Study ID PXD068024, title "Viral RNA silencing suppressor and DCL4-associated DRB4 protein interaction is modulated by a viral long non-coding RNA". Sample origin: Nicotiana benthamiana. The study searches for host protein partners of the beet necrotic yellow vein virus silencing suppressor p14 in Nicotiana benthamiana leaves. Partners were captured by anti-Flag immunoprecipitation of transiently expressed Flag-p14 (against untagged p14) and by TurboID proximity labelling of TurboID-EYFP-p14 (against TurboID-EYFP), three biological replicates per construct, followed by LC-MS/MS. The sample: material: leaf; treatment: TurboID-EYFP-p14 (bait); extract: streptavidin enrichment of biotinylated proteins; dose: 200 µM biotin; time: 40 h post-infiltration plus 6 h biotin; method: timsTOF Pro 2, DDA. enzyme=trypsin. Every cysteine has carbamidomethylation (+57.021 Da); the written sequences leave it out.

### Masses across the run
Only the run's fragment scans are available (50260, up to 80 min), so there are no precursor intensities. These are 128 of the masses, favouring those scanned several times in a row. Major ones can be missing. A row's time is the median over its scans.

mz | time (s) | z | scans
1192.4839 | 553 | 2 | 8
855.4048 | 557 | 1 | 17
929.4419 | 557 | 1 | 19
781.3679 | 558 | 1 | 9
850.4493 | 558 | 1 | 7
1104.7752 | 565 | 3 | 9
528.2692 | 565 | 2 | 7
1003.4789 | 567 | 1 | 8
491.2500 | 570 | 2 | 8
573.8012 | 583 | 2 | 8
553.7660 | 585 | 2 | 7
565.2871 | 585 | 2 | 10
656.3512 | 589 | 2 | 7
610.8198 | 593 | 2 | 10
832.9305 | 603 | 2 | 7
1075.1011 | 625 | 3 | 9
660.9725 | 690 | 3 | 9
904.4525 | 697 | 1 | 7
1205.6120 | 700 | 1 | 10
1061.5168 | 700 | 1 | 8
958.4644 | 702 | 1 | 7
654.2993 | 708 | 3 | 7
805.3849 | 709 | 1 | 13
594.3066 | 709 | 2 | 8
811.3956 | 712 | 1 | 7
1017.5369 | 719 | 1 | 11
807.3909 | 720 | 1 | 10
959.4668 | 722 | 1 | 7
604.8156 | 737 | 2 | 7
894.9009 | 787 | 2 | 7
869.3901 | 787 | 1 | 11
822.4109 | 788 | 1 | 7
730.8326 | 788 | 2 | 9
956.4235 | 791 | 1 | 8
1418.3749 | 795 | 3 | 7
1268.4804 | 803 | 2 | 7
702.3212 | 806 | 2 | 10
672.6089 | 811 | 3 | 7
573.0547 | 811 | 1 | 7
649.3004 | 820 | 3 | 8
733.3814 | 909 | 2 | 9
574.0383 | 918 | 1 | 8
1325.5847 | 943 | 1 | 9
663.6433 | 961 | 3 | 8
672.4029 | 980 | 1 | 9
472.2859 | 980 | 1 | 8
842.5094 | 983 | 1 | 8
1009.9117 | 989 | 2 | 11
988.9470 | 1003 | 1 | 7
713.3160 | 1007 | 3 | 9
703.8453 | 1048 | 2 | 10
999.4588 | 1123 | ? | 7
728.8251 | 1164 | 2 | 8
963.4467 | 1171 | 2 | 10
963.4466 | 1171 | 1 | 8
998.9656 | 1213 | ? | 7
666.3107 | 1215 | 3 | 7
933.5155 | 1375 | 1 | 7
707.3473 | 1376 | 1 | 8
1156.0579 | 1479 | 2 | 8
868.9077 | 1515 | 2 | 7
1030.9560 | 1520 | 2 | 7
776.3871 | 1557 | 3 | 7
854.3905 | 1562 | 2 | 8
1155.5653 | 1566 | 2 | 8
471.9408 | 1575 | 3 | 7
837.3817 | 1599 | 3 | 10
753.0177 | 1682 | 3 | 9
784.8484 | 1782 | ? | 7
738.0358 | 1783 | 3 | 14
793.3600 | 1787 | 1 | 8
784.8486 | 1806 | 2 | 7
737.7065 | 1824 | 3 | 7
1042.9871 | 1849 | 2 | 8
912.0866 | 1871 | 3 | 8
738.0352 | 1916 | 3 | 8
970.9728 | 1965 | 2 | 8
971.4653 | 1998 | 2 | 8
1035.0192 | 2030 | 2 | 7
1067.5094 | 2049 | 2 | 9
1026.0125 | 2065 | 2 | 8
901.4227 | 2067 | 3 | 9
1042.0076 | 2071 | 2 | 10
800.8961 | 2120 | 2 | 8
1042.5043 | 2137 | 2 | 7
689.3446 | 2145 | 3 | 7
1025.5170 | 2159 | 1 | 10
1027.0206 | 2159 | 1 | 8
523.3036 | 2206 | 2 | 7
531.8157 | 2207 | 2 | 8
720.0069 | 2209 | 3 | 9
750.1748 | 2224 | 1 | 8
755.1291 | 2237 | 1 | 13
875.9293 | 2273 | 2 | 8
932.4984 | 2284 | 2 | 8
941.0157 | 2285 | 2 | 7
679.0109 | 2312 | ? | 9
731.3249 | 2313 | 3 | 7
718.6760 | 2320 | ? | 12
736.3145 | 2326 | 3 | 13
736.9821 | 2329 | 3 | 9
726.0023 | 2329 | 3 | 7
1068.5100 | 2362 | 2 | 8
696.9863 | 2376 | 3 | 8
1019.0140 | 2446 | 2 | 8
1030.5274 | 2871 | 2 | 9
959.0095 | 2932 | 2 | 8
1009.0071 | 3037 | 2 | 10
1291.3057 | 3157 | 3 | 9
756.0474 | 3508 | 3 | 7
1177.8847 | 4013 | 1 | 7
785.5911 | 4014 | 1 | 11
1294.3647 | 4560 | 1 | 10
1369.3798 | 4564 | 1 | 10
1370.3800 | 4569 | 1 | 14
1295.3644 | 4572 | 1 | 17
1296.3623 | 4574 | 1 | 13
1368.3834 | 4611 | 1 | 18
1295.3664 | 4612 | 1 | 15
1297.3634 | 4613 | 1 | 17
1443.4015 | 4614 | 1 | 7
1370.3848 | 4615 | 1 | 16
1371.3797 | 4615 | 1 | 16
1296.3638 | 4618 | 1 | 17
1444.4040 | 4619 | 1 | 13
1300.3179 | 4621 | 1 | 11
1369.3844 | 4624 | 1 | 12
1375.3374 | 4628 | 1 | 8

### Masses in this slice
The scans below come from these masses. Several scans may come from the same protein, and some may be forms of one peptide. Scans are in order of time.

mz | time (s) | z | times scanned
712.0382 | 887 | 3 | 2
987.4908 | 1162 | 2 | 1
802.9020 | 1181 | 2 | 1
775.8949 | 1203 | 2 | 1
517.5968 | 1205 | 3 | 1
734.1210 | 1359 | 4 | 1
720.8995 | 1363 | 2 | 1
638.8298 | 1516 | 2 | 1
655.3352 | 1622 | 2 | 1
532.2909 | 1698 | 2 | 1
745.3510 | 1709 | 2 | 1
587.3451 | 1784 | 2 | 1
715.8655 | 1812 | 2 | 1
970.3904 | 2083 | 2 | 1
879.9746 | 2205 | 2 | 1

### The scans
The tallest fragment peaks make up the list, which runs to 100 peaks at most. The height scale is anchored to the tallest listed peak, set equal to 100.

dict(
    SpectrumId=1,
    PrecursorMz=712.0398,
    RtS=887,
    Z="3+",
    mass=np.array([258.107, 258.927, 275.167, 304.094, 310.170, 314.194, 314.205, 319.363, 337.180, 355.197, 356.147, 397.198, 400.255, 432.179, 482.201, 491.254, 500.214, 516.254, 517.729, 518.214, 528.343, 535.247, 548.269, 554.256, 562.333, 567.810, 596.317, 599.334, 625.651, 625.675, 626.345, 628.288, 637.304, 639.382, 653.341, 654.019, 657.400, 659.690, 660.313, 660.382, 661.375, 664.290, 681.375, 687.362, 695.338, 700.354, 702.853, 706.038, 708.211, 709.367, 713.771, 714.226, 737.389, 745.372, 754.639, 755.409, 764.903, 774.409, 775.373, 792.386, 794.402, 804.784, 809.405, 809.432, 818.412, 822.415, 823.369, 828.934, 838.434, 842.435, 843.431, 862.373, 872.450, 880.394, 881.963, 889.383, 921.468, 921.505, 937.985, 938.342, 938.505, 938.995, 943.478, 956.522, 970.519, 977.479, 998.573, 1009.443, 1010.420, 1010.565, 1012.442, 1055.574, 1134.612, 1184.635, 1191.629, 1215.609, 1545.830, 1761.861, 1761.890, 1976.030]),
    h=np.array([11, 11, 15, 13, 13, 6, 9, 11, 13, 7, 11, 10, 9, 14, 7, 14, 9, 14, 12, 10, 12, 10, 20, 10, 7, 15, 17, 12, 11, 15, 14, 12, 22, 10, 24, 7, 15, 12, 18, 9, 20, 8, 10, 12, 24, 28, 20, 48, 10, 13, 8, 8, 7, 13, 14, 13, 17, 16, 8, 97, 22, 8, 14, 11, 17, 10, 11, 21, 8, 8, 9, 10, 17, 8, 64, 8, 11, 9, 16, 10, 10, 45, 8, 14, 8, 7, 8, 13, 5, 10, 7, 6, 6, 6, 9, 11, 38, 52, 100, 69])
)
What each peak is:
275.167  y2 +QK
491.254  y4 +SE
548.269  y5 +G
695.338  y6 +F
792.386  y7 +P
1134.612  y10 +TLK
567.810  y10++
1191.629  y11 +G
596.317  y11++
660.382  y12++ +K
1545.830  y14 +PE
1761.890  y16 +SE
937.985  y17++ +I
1976.030  y18 +T
943.478  b9
775.373  y7-NH3
764.903  y14-NH3++
828.934  y15-H2O++
872.450  y16-H2O++
355.197  b4-H2O
921.468  b18-H2O++
706.038  p-H2O+++
356.147  internal EPE
400.255  internal KGTL
626.345  internal PEKGTL
Rank 1: GTTISEPEKGTLKPFGSEQK (0.99)
Source protein: Uncharacterized protein LOC107830500 isoform X1 (LOC107830500, A0A1S4DJK2, Nicotiana tabacum)

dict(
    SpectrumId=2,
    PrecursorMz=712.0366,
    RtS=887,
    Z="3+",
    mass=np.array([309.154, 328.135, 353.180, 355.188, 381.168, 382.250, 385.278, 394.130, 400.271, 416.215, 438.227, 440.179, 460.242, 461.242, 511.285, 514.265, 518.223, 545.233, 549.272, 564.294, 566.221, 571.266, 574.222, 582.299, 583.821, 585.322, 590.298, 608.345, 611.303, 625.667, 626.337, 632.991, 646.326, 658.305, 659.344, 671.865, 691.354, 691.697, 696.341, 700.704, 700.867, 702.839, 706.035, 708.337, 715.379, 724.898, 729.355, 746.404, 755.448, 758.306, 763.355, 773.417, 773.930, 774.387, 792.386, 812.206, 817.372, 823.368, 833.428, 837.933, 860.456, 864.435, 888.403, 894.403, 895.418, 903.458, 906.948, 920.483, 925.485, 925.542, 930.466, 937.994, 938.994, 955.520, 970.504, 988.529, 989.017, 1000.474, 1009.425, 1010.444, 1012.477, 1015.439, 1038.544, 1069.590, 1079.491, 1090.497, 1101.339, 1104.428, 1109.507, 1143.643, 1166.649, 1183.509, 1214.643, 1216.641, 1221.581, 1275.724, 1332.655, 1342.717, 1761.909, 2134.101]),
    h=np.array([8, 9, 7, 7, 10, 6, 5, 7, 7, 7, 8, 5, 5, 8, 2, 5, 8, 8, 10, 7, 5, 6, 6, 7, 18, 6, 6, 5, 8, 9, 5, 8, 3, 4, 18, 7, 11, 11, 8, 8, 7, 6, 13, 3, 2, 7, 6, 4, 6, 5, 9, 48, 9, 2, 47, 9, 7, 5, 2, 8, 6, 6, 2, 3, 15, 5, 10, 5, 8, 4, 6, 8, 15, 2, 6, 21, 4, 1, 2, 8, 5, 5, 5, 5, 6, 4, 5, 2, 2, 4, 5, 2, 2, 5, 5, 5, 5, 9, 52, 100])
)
The same precursor as scan 1 and at about the same time. Recurring here: that scan's y7, y16 and y17++.
What each peak is:
792.386  y7
920.483  y8 +K
724.898  y13++
773.417  y14++ +P
837.933  y15++ +E
1761.909  y16 +S
937.994  y17++ +I
625.667  y17+++
988.529  y18++ +T
460.242  b5
1214.643  b12
1342.717  b13 +K
671.865  b13++
930.466  b18++
774.387  y7-H2O
903.458  y8-NH3
571.266  b6-H2O
706.035  p-H2O+++
2134.101  p
416.215  internal EKGT
518.223  internal PFGSE
Rank 1: GTTISEPEKGTLKPFGSEQK (0.90)
Source protein: Uncharacterized protein LOC107830500 isoform X1 (LOC107830500, A0A1S4DJK2, Nicotiana tabacum)

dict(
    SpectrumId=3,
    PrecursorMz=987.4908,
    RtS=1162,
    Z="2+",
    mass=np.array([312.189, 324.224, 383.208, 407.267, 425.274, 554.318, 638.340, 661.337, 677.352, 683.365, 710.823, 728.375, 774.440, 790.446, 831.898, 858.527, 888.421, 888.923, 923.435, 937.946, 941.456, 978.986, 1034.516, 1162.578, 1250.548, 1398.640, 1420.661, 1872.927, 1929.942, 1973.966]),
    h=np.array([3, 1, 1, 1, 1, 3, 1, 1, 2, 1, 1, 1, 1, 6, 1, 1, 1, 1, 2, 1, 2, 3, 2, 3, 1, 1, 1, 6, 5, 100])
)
What each peak is:
677.352  y6
790.446  y7 +L
1034.516  y9 +ED
1162.578  y10 +Q
1420.661  y12 +EE
710.823  y12++
831.898  y14++ +IE
1872.927  y16 +PI
312.189  b3 +TPI
425.274  b4 +I
554.318  b5 +E
683.365  b6 +E
407.267  b4-H2O
923.435  b8-NH3
978.986  p-NH3++
1973.966  p
Rank 1: TPIIEEEQEDLRESTGK (0.99)
Source protein: Uncharacterized protein LOC107830500 isoform X1 (LOC107830500, A0A1S4DJK2, Nicotiana tabacum)

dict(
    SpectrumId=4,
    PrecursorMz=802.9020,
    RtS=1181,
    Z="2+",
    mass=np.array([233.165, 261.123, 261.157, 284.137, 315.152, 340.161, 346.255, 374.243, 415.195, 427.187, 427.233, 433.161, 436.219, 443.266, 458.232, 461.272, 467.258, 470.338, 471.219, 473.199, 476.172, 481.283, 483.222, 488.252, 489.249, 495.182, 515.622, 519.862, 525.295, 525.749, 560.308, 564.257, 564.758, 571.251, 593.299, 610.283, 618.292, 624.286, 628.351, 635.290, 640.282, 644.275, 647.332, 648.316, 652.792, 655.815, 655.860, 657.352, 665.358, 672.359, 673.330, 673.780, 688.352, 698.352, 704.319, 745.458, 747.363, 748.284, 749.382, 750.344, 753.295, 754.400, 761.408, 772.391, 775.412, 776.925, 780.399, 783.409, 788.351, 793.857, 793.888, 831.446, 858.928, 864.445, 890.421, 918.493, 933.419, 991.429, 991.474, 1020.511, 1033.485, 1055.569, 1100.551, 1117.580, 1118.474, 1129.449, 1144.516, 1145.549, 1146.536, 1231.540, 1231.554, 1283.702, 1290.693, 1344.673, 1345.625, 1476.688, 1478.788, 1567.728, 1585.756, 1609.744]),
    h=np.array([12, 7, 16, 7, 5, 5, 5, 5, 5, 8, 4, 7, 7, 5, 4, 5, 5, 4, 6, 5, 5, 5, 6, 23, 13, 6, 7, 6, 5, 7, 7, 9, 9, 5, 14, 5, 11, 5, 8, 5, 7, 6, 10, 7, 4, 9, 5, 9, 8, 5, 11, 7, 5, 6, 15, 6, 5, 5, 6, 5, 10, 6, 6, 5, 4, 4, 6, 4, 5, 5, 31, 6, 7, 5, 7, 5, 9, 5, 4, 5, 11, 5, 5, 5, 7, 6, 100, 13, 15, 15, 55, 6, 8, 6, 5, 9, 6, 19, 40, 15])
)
What each peak is:
488.252  y4
704.319  y6 +SE
933.419  y8 +QT
1144.516  y10 +PN
1231.554  y11 +S
261.157  b2 +LF
374.243  b3 +I
461.272  b4 +S
672.359  b6 +PN
471.219  y4-NH3
788.351  y7-NH3
564.257  y10-NH3++
443.266  b4-H2O
783.409  b7-NH3
233.165  a2
346.255  a3
793.888  p-H2O++
340.161  internal PNQ
564.758  y10-NH3++ M+1
Rank 1: LFISPNQTSEPSER (0.55)

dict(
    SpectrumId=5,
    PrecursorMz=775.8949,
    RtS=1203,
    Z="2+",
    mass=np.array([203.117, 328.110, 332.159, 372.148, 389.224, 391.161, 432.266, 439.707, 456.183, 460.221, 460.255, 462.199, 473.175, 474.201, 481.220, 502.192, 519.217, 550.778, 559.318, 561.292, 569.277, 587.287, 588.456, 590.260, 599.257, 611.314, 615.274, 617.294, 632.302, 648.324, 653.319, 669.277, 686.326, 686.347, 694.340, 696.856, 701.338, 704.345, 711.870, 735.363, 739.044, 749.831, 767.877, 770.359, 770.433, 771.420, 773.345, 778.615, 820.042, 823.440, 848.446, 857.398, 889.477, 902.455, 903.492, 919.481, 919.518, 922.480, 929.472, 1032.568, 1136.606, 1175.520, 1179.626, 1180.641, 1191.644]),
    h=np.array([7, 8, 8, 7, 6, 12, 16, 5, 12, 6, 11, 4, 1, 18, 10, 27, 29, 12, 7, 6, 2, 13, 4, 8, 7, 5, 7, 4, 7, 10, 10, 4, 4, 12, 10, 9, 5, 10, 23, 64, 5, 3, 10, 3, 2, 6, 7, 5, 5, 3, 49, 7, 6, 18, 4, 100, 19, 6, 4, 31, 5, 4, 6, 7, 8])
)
What each peak is:
561.292  y4
648.324  y5 +S
735.363  y6 +S
848.446  y7 +L
919.481  y8 +A
460.255  y8++
1032.568  y9 +I
1179.626  y10 +F
711.870  y12++ +EN
372.148  b4
519.217  b5 +F
632.302  b6 +I
902.455  y8-NH3
502.192  b5-NH3
615.274  b6-NH3
686.326  b7-NH3
391.161  internal ENF
462.199  internal AENF
Rank 1: GAENFIALSSEEKR (0.99)
Source protein: Uncharacterized protein LOC107830500 isoform X1 (LOC107830500, A0A1S4DJK2, Nicotiana tabacum)

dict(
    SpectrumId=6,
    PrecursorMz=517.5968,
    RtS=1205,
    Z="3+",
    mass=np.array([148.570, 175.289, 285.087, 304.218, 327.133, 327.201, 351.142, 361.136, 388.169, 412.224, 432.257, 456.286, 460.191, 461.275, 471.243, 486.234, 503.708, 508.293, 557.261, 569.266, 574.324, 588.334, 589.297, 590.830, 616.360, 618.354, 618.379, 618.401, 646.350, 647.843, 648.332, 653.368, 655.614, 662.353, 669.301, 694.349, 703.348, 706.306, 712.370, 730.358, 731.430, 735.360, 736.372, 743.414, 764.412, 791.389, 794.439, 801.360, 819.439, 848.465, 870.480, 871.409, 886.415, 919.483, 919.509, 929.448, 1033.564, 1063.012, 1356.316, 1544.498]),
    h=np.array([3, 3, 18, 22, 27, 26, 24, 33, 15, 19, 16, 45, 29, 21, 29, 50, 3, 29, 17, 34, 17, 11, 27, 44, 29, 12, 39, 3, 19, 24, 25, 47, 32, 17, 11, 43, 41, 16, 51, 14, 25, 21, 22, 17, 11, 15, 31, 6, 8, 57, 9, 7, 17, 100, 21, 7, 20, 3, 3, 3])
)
The same neutral mass as scan 5, in a different charge state and at about the same time. Shared peaks include that scan's y5, y6 and y8.
What each peak is:
432.257  y3 +EKR
648.332  y5 +SE
735.360  y6 +S
919.483  y8 +AL
703.348  b7
Rank 1: GAENFIALSSEEKR (0.90)
Source protein: Uncharacterized protein LOC107830500 isoform X1 (LOC107830500, A0A1S4DJK2, Nicotiana tabacum)

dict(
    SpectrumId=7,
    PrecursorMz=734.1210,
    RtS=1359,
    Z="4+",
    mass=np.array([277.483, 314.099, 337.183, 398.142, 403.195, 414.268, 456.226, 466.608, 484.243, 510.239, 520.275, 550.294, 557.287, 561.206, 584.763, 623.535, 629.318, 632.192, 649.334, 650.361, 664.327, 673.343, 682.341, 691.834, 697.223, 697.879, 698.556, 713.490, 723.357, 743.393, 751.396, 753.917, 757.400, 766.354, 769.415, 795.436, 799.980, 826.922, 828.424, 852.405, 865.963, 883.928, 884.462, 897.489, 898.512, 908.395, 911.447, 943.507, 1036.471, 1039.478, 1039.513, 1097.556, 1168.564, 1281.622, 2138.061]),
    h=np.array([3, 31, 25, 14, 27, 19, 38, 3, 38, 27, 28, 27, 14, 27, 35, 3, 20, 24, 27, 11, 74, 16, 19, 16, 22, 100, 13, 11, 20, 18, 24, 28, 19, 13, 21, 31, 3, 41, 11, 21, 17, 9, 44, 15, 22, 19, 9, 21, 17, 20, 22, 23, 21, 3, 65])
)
What each peak is:
414.268  y4
769.415  y7 +PEE
897.489  y8 +K
697.879  y13++
826.922  y15++ +EE
484.243  b4
682.341  b6 +PT
795.436  b7 +I
1039.478  b9 +DE
584.763  b10++ +E
1281.622  b11 +L
751.396  y7-H2O
1168.564  y21-NH3++
337.183  b3-H2O
664.327  b6-H2O
Rank 1: KPEEPTIDEELEEPTVAEKPEEPAVK (0.90)
Source protein: Uncharacterized protein LOC107830500 isoform X1 (LOC107830500, A0A1S4DJK2, Nicotiana tabacum)

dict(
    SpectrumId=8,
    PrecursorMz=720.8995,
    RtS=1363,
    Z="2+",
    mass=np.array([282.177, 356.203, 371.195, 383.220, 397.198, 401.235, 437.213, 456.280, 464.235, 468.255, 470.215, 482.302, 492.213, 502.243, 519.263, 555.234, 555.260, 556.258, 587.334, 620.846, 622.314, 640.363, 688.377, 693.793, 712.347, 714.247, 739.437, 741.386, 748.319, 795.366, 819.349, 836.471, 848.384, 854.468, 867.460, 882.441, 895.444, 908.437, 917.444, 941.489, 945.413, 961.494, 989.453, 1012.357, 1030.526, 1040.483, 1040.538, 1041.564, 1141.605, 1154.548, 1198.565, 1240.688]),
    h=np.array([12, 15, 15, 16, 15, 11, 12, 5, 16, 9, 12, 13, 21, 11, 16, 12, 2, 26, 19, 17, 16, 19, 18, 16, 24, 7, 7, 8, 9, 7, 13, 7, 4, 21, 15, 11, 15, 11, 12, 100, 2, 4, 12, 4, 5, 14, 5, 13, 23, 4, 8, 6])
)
What each peak is: none
Rank 1: not identified

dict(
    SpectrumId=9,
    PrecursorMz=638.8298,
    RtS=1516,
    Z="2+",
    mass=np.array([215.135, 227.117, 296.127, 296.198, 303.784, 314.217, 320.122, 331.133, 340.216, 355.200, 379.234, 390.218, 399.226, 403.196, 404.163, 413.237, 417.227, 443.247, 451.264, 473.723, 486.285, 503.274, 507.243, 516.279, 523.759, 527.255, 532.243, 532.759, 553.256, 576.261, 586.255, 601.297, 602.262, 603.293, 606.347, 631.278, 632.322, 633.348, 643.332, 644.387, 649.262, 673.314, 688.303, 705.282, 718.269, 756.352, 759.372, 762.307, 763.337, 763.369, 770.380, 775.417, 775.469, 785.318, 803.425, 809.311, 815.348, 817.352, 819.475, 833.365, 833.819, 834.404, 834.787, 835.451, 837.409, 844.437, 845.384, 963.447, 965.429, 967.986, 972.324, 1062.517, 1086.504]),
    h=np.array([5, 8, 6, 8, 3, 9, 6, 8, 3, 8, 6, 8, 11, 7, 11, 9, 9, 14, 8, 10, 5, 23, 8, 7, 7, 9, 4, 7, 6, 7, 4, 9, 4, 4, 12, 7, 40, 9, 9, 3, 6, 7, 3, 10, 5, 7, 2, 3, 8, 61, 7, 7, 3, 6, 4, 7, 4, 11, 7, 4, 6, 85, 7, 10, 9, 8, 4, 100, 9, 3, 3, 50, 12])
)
What each peak is:
503.274  y5
632.322  y6 +E
763.369  y7 +M
834.404  y8 +A
963.447  y9 +E
1062.517  y10 +V
215.135  b2 +TL
443.247  b4 +VE
296.198  b3-H2O
756.352  b7-H2O
413.237  internal LVEA
Rank 1: TLVEAMEAADVK (0.99)
Source protein: Probable 60S ribosomal protein L14 (LOC104246419, A0A1U7YNX4, Nicotiana sylvestris)

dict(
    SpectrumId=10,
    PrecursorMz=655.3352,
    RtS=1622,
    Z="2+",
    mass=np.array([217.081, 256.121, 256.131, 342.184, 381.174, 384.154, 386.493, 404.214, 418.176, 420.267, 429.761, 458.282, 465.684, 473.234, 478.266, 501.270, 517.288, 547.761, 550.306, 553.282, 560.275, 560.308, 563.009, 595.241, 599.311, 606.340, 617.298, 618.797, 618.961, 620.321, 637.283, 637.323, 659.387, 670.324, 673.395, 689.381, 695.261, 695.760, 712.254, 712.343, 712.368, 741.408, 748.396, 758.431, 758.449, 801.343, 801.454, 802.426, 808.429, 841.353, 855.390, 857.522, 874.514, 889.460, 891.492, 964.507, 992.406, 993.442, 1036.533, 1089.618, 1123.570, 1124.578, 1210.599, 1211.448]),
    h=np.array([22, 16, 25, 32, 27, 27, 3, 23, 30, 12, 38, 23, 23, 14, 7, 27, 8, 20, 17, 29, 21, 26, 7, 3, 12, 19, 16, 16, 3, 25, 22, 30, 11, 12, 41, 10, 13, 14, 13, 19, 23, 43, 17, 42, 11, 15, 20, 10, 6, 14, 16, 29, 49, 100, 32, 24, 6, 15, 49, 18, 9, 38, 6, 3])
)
What each peak is:
560.308  y5
673.395  y6 +I
802.426  y7 +E
889.460  y8 +S
1036.533  y9 +F
1123.570  y10 +S
1210.599  y11 +S
637.283  b6
993.442  b9 +IEN
553.282  y10-H2O++
256.131  b3-H2O
Rank 1: VSSFSEIENLGK (0.99)
Source protein: Long chain acyl-CoA synthetase 8-like (LOC104246178, A0A1U7YAV0, Nicotiana sylvestris)

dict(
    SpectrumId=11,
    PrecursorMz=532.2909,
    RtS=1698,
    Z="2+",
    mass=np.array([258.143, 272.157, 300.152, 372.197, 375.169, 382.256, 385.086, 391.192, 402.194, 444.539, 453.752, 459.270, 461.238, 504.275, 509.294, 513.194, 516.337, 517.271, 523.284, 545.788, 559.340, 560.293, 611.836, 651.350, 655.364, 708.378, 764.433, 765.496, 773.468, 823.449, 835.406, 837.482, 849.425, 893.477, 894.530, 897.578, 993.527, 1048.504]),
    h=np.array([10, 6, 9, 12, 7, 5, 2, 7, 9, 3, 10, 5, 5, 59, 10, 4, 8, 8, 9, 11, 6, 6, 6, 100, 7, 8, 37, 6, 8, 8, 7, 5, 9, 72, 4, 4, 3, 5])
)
What each peak is:
391.192  y3 +SER
504.275  y4 +I
651.350  y5 +F
764.433  y6 +L
893.477  y7 +E
300.152  b3 +AVE
272.157  a3
523.284  p-H2O++
Rank 1: AVELFISER (0.99)
Source protein: 1-deoxy-D-xylulose-5-phosphate reductoisomerase (LOC104224492, A0A1U7W774, Nicotiana sylvestris)

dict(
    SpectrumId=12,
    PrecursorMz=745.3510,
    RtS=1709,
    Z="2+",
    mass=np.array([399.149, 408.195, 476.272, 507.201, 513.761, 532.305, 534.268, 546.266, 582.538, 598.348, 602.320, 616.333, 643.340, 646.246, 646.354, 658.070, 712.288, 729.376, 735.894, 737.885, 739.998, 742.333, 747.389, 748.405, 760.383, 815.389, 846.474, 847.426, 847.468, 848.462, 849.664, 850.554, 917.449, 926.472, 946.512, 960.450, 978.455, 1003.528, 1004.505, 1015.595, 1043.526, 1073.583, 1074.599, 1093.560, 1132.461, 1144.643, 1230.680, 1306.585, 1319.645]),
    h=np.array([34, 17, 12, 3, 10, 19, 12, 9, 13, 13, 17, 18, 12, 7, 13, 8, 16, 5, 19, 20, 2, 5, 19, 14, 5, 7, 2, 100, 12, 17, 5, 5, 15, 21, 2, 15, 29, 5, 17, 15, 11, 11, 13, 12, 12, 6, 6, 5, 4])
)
What each peak is:
602.320  y5
760.383  y7 +AS
847.426  y8 +S
978.455  y9 +M
546.266  y10++ +I
399.149  b4
960.450  y9-H2O
712.288  b7-H2O
Rank 1: [-17.0265]-QSEAIMSASNELAR (0.90)
Source protein: Uncharacterized protein LOC104220341 (LOC104220341, A0A1U7VT10, Nicotiana sylvestris)

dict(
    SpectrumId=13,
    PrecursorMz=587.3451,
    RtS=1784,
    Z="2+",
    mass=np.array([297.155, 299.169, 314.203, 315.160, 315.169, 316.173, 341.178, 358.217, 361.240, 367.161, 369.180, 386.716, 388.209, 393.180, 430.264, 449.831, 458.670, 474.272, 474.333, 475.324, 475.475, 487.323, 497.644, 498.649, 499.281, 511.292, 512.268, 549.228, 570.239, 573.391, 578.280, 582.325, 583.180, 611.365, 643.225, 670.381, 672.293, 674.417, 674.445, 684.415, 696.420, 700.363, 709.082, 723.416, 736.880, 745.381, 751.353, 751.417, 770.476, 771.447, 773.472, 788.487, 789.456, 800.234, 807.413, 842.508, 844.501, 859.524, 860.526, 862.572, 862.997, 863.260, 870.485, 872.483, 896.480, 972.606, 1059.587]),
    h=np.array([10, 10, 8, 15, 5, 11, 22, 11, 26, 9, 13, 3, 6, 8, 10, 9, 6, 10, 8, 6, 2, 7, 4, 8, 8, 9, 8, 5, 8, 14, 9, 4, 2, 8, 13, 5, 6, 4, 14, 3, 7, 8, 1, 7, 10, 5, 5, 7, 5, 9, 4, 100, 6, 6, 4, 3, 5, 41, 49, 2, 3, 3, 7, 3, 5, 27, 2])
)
What each peak is:
361.240  y3 +TLK
474.333  y4 +L
573.391  y5 +V
674.445  y6 +T
788.487  y7 +N
859.524  y8 +A
430.264  y8++
972.606  y9 +L
315.169  b3 +SNL
700.363  b7
770.476  y7-H2O
771.447  y7-NH3
842.508  y8-NH3
297.155  b3-H2O
369.180  b4-NH3
896.480  b9-H2O
299.169  internal NLA
Rank 1: SNLANTVLTLK (0.99)
Source protein: RNA helicase (LOC104224708, A0A1U7W7U4, Nicotiana sylvestris)

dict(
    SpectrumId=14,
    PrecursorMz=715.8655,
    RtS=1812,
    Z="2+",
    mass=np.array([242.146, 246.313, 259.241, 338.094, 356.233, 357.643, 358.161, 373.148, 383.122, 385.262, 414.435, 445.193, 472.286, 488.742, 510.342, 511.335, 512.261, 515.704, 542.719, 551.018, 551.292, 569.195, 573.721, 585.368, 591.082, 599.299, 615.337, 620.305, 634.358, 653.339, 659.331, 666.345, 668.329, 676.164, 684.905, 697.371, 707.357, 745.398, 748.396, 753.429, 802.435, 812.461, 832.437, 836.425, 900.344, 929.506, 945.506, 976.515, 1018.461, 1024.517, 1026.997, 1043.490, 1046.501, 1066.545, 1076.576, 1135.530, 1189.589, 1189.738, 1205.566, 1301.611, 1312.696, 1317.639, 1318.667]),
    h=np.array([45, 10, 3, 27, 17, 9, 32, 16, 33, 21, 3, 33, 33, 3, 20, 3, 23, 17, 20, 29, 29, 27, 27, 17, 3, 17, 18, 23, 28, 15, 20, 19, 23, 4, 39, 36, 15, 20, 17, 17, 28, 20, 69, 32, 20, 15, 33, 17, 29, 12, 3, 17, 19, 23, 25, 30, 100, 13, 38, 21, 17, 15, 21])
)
What each peak is:
385.262  y3 +IPR
472.286  y4 +S
585.368  y5 +I
745.398  y6 +C
832.437  y7 +S
945.506  y8 +L
1189.589  y10 +DE
1317.639  y11 +Q
659.331  y11++
242.146  b2 +LQ
599.299  b5 +DEL
1046.501  b9
668.329  b6-H2O
707.357  p-NH3++
358.161  internal DEL
445.193  internal DELS
Rank 1: LQDELSCISIPR (0.99)
Source protein: Pre-mRNA-splicing factor prp12 (LOC104230287, A0A1U7WN24, Nicotiana sylvestris)

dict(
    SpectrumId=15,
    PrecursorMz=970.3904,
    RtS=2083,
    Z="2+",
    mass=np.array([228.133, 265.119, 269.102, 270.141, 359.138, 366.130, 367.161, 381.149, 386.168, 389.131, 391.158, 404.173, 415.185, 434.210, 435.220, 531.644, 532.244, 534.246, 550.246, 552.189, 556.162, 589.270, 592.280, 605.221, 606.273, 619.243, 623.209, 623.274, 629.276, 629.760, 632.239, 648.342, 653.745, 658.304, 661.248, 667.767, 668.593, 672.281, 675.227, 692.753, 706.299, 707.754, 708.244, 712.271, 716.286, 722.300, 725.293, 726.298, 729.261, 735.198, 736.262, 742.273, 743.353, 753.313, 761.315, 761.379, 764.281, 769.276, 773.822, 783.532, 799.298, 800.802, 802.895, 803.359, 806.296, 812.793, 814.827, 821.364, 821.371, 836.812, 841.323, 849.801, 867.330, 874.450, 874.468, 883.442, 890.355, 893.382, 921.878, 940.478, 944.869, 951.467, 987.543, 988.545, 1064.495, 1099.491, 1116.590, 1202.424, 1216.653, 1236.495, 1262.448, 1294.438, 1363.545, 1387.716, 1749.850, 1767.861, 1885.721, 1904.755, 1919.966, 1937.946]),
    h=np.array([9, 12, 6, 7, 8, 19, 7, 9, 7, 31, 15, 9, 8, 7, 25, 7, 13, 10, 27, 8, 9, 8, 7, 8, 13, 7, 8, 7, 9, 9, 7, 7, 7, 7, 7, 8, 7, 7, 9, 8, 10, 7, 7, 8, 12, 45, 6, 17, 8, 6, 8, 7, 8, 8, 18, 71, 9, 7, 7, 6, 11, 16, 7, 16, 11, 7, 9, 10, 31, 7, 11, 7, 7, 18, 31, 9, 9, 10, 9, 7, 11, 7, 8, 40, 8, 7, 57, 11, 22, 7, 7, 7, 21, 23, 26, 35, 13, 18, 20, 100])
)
What each peak is: none
Rank 1: unknown

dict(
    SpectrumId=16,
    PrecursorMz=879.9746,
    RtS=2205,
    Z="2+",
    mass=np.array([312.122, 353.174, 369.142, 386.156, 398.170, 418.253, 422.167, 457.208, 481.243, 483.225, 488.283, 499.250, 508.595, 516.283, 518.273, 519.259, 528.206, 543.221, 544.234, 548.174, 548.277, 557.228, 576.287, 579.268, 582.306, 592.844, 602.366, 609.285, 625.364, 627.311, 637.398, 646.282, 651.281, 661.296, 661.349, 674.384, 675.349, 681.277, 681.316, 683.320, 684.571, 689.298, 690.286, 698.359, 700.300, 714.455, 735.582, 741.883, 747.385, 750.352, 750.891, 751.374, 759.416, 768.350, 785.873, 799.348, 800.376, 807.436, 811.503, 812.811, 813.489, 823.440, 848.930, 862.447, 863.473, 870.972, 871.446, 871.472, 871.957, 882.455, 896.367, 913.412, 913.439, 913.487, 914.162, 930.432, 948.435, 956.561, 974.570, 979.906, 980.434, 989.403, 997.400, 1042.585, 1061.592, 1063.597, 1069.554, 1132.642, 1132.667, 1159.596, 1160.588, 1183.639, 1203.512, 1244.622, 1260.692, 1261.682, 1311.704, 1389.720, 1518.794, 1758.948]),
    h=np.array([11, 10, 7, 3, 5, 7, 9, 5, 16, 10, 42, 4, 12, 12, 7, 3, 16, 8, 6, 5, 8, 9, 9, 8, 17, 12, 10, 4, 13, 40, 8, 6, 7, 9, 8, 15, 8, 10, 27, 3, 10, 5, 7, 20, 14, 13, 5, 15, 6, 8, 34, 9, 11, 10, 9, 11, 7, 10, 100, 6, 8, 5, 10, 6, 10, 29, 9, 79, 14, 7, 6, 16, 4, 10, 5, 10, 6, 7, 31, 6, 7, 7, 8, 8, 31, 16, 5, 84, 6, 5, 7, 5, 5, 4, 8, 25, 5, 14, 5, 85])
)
What each peak is: none
Rank 1: none found

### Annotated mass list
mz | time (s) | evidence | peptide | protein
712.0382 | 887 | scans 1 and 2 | GTTISEPEKGTLKPFGSEQK | Uncharacterized protein LOC107830500 isoform X1 (A0A1S4DJK2)
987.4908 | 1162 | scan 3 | TPIIEEEQEDLRESTGK | Uncharacterized protein LOC107830500 isoform X1 (A0A1S4DJK2)
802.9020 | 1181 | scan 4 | LFISPNQTSEPSER (uncertain) | -
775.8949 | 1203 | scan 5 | GAENFIALSSEEKR | Uncharacterized protein LOC107830500 isoform X1 (A0A1S4DJK2)
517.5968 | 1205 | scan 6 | GAENFIALSSEEKR | Uncharacterized protein LOC107830500 isoform X1 (A0A1S4DJK2)
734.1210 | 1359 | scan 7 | KPEEPTIDEELEEPTVAEKPEEPAVK | Uncharacterized protein LOC107830500 isoform X1 (A0A1S4DJK2)
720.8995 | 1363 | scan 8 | unassigned | -
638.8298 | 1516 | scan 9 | TLVEAMEAADVK | Probable 60S ribosomal protein L14 (A0A1U7YNX4)
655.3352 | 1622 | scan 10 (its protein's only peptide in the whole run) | VSSFSEIENLGK | Long chain acyl-CoA synthetase 8-like (A0A1U7YAV0) (rests on one peptide)
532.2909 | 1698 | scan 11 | AVELFISER | 1-deoxy-D-xylulose-5-phosphate reductoisomerase (A0A1U7W774)
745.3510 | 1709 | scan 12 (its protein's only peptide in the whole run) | [-17.0265]-QSEAIMSASNELAR | Uncharacterized protein LOC104220341 (A0A1U7VT10) (rests on one peptide)
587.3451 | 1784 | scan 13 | SNLANTVLTLK | RNA helicase (A0A1U7W7U4)
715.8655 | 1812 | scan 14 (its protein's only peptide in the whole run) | LQDELSCISIPR | Pre-mRNA-splicing factor prp12 (A0A1U7WN24) (rests on one peptide)
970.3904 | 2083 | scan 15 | unassigned | -
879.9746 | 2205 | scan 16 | unassigned | -

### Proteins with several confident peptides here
- Scans 1, 2, 3, 5, 6 and 7: 4 peptides of Uncharacterized protein LOC107830500 isoform X1 (LOC107830500, A0A1S4DJK2, Nicotiana tabacum). These scans cover residues 2949-2974, 3260-3273, 3579-3595 and 3610-3629 of its 3921 residues.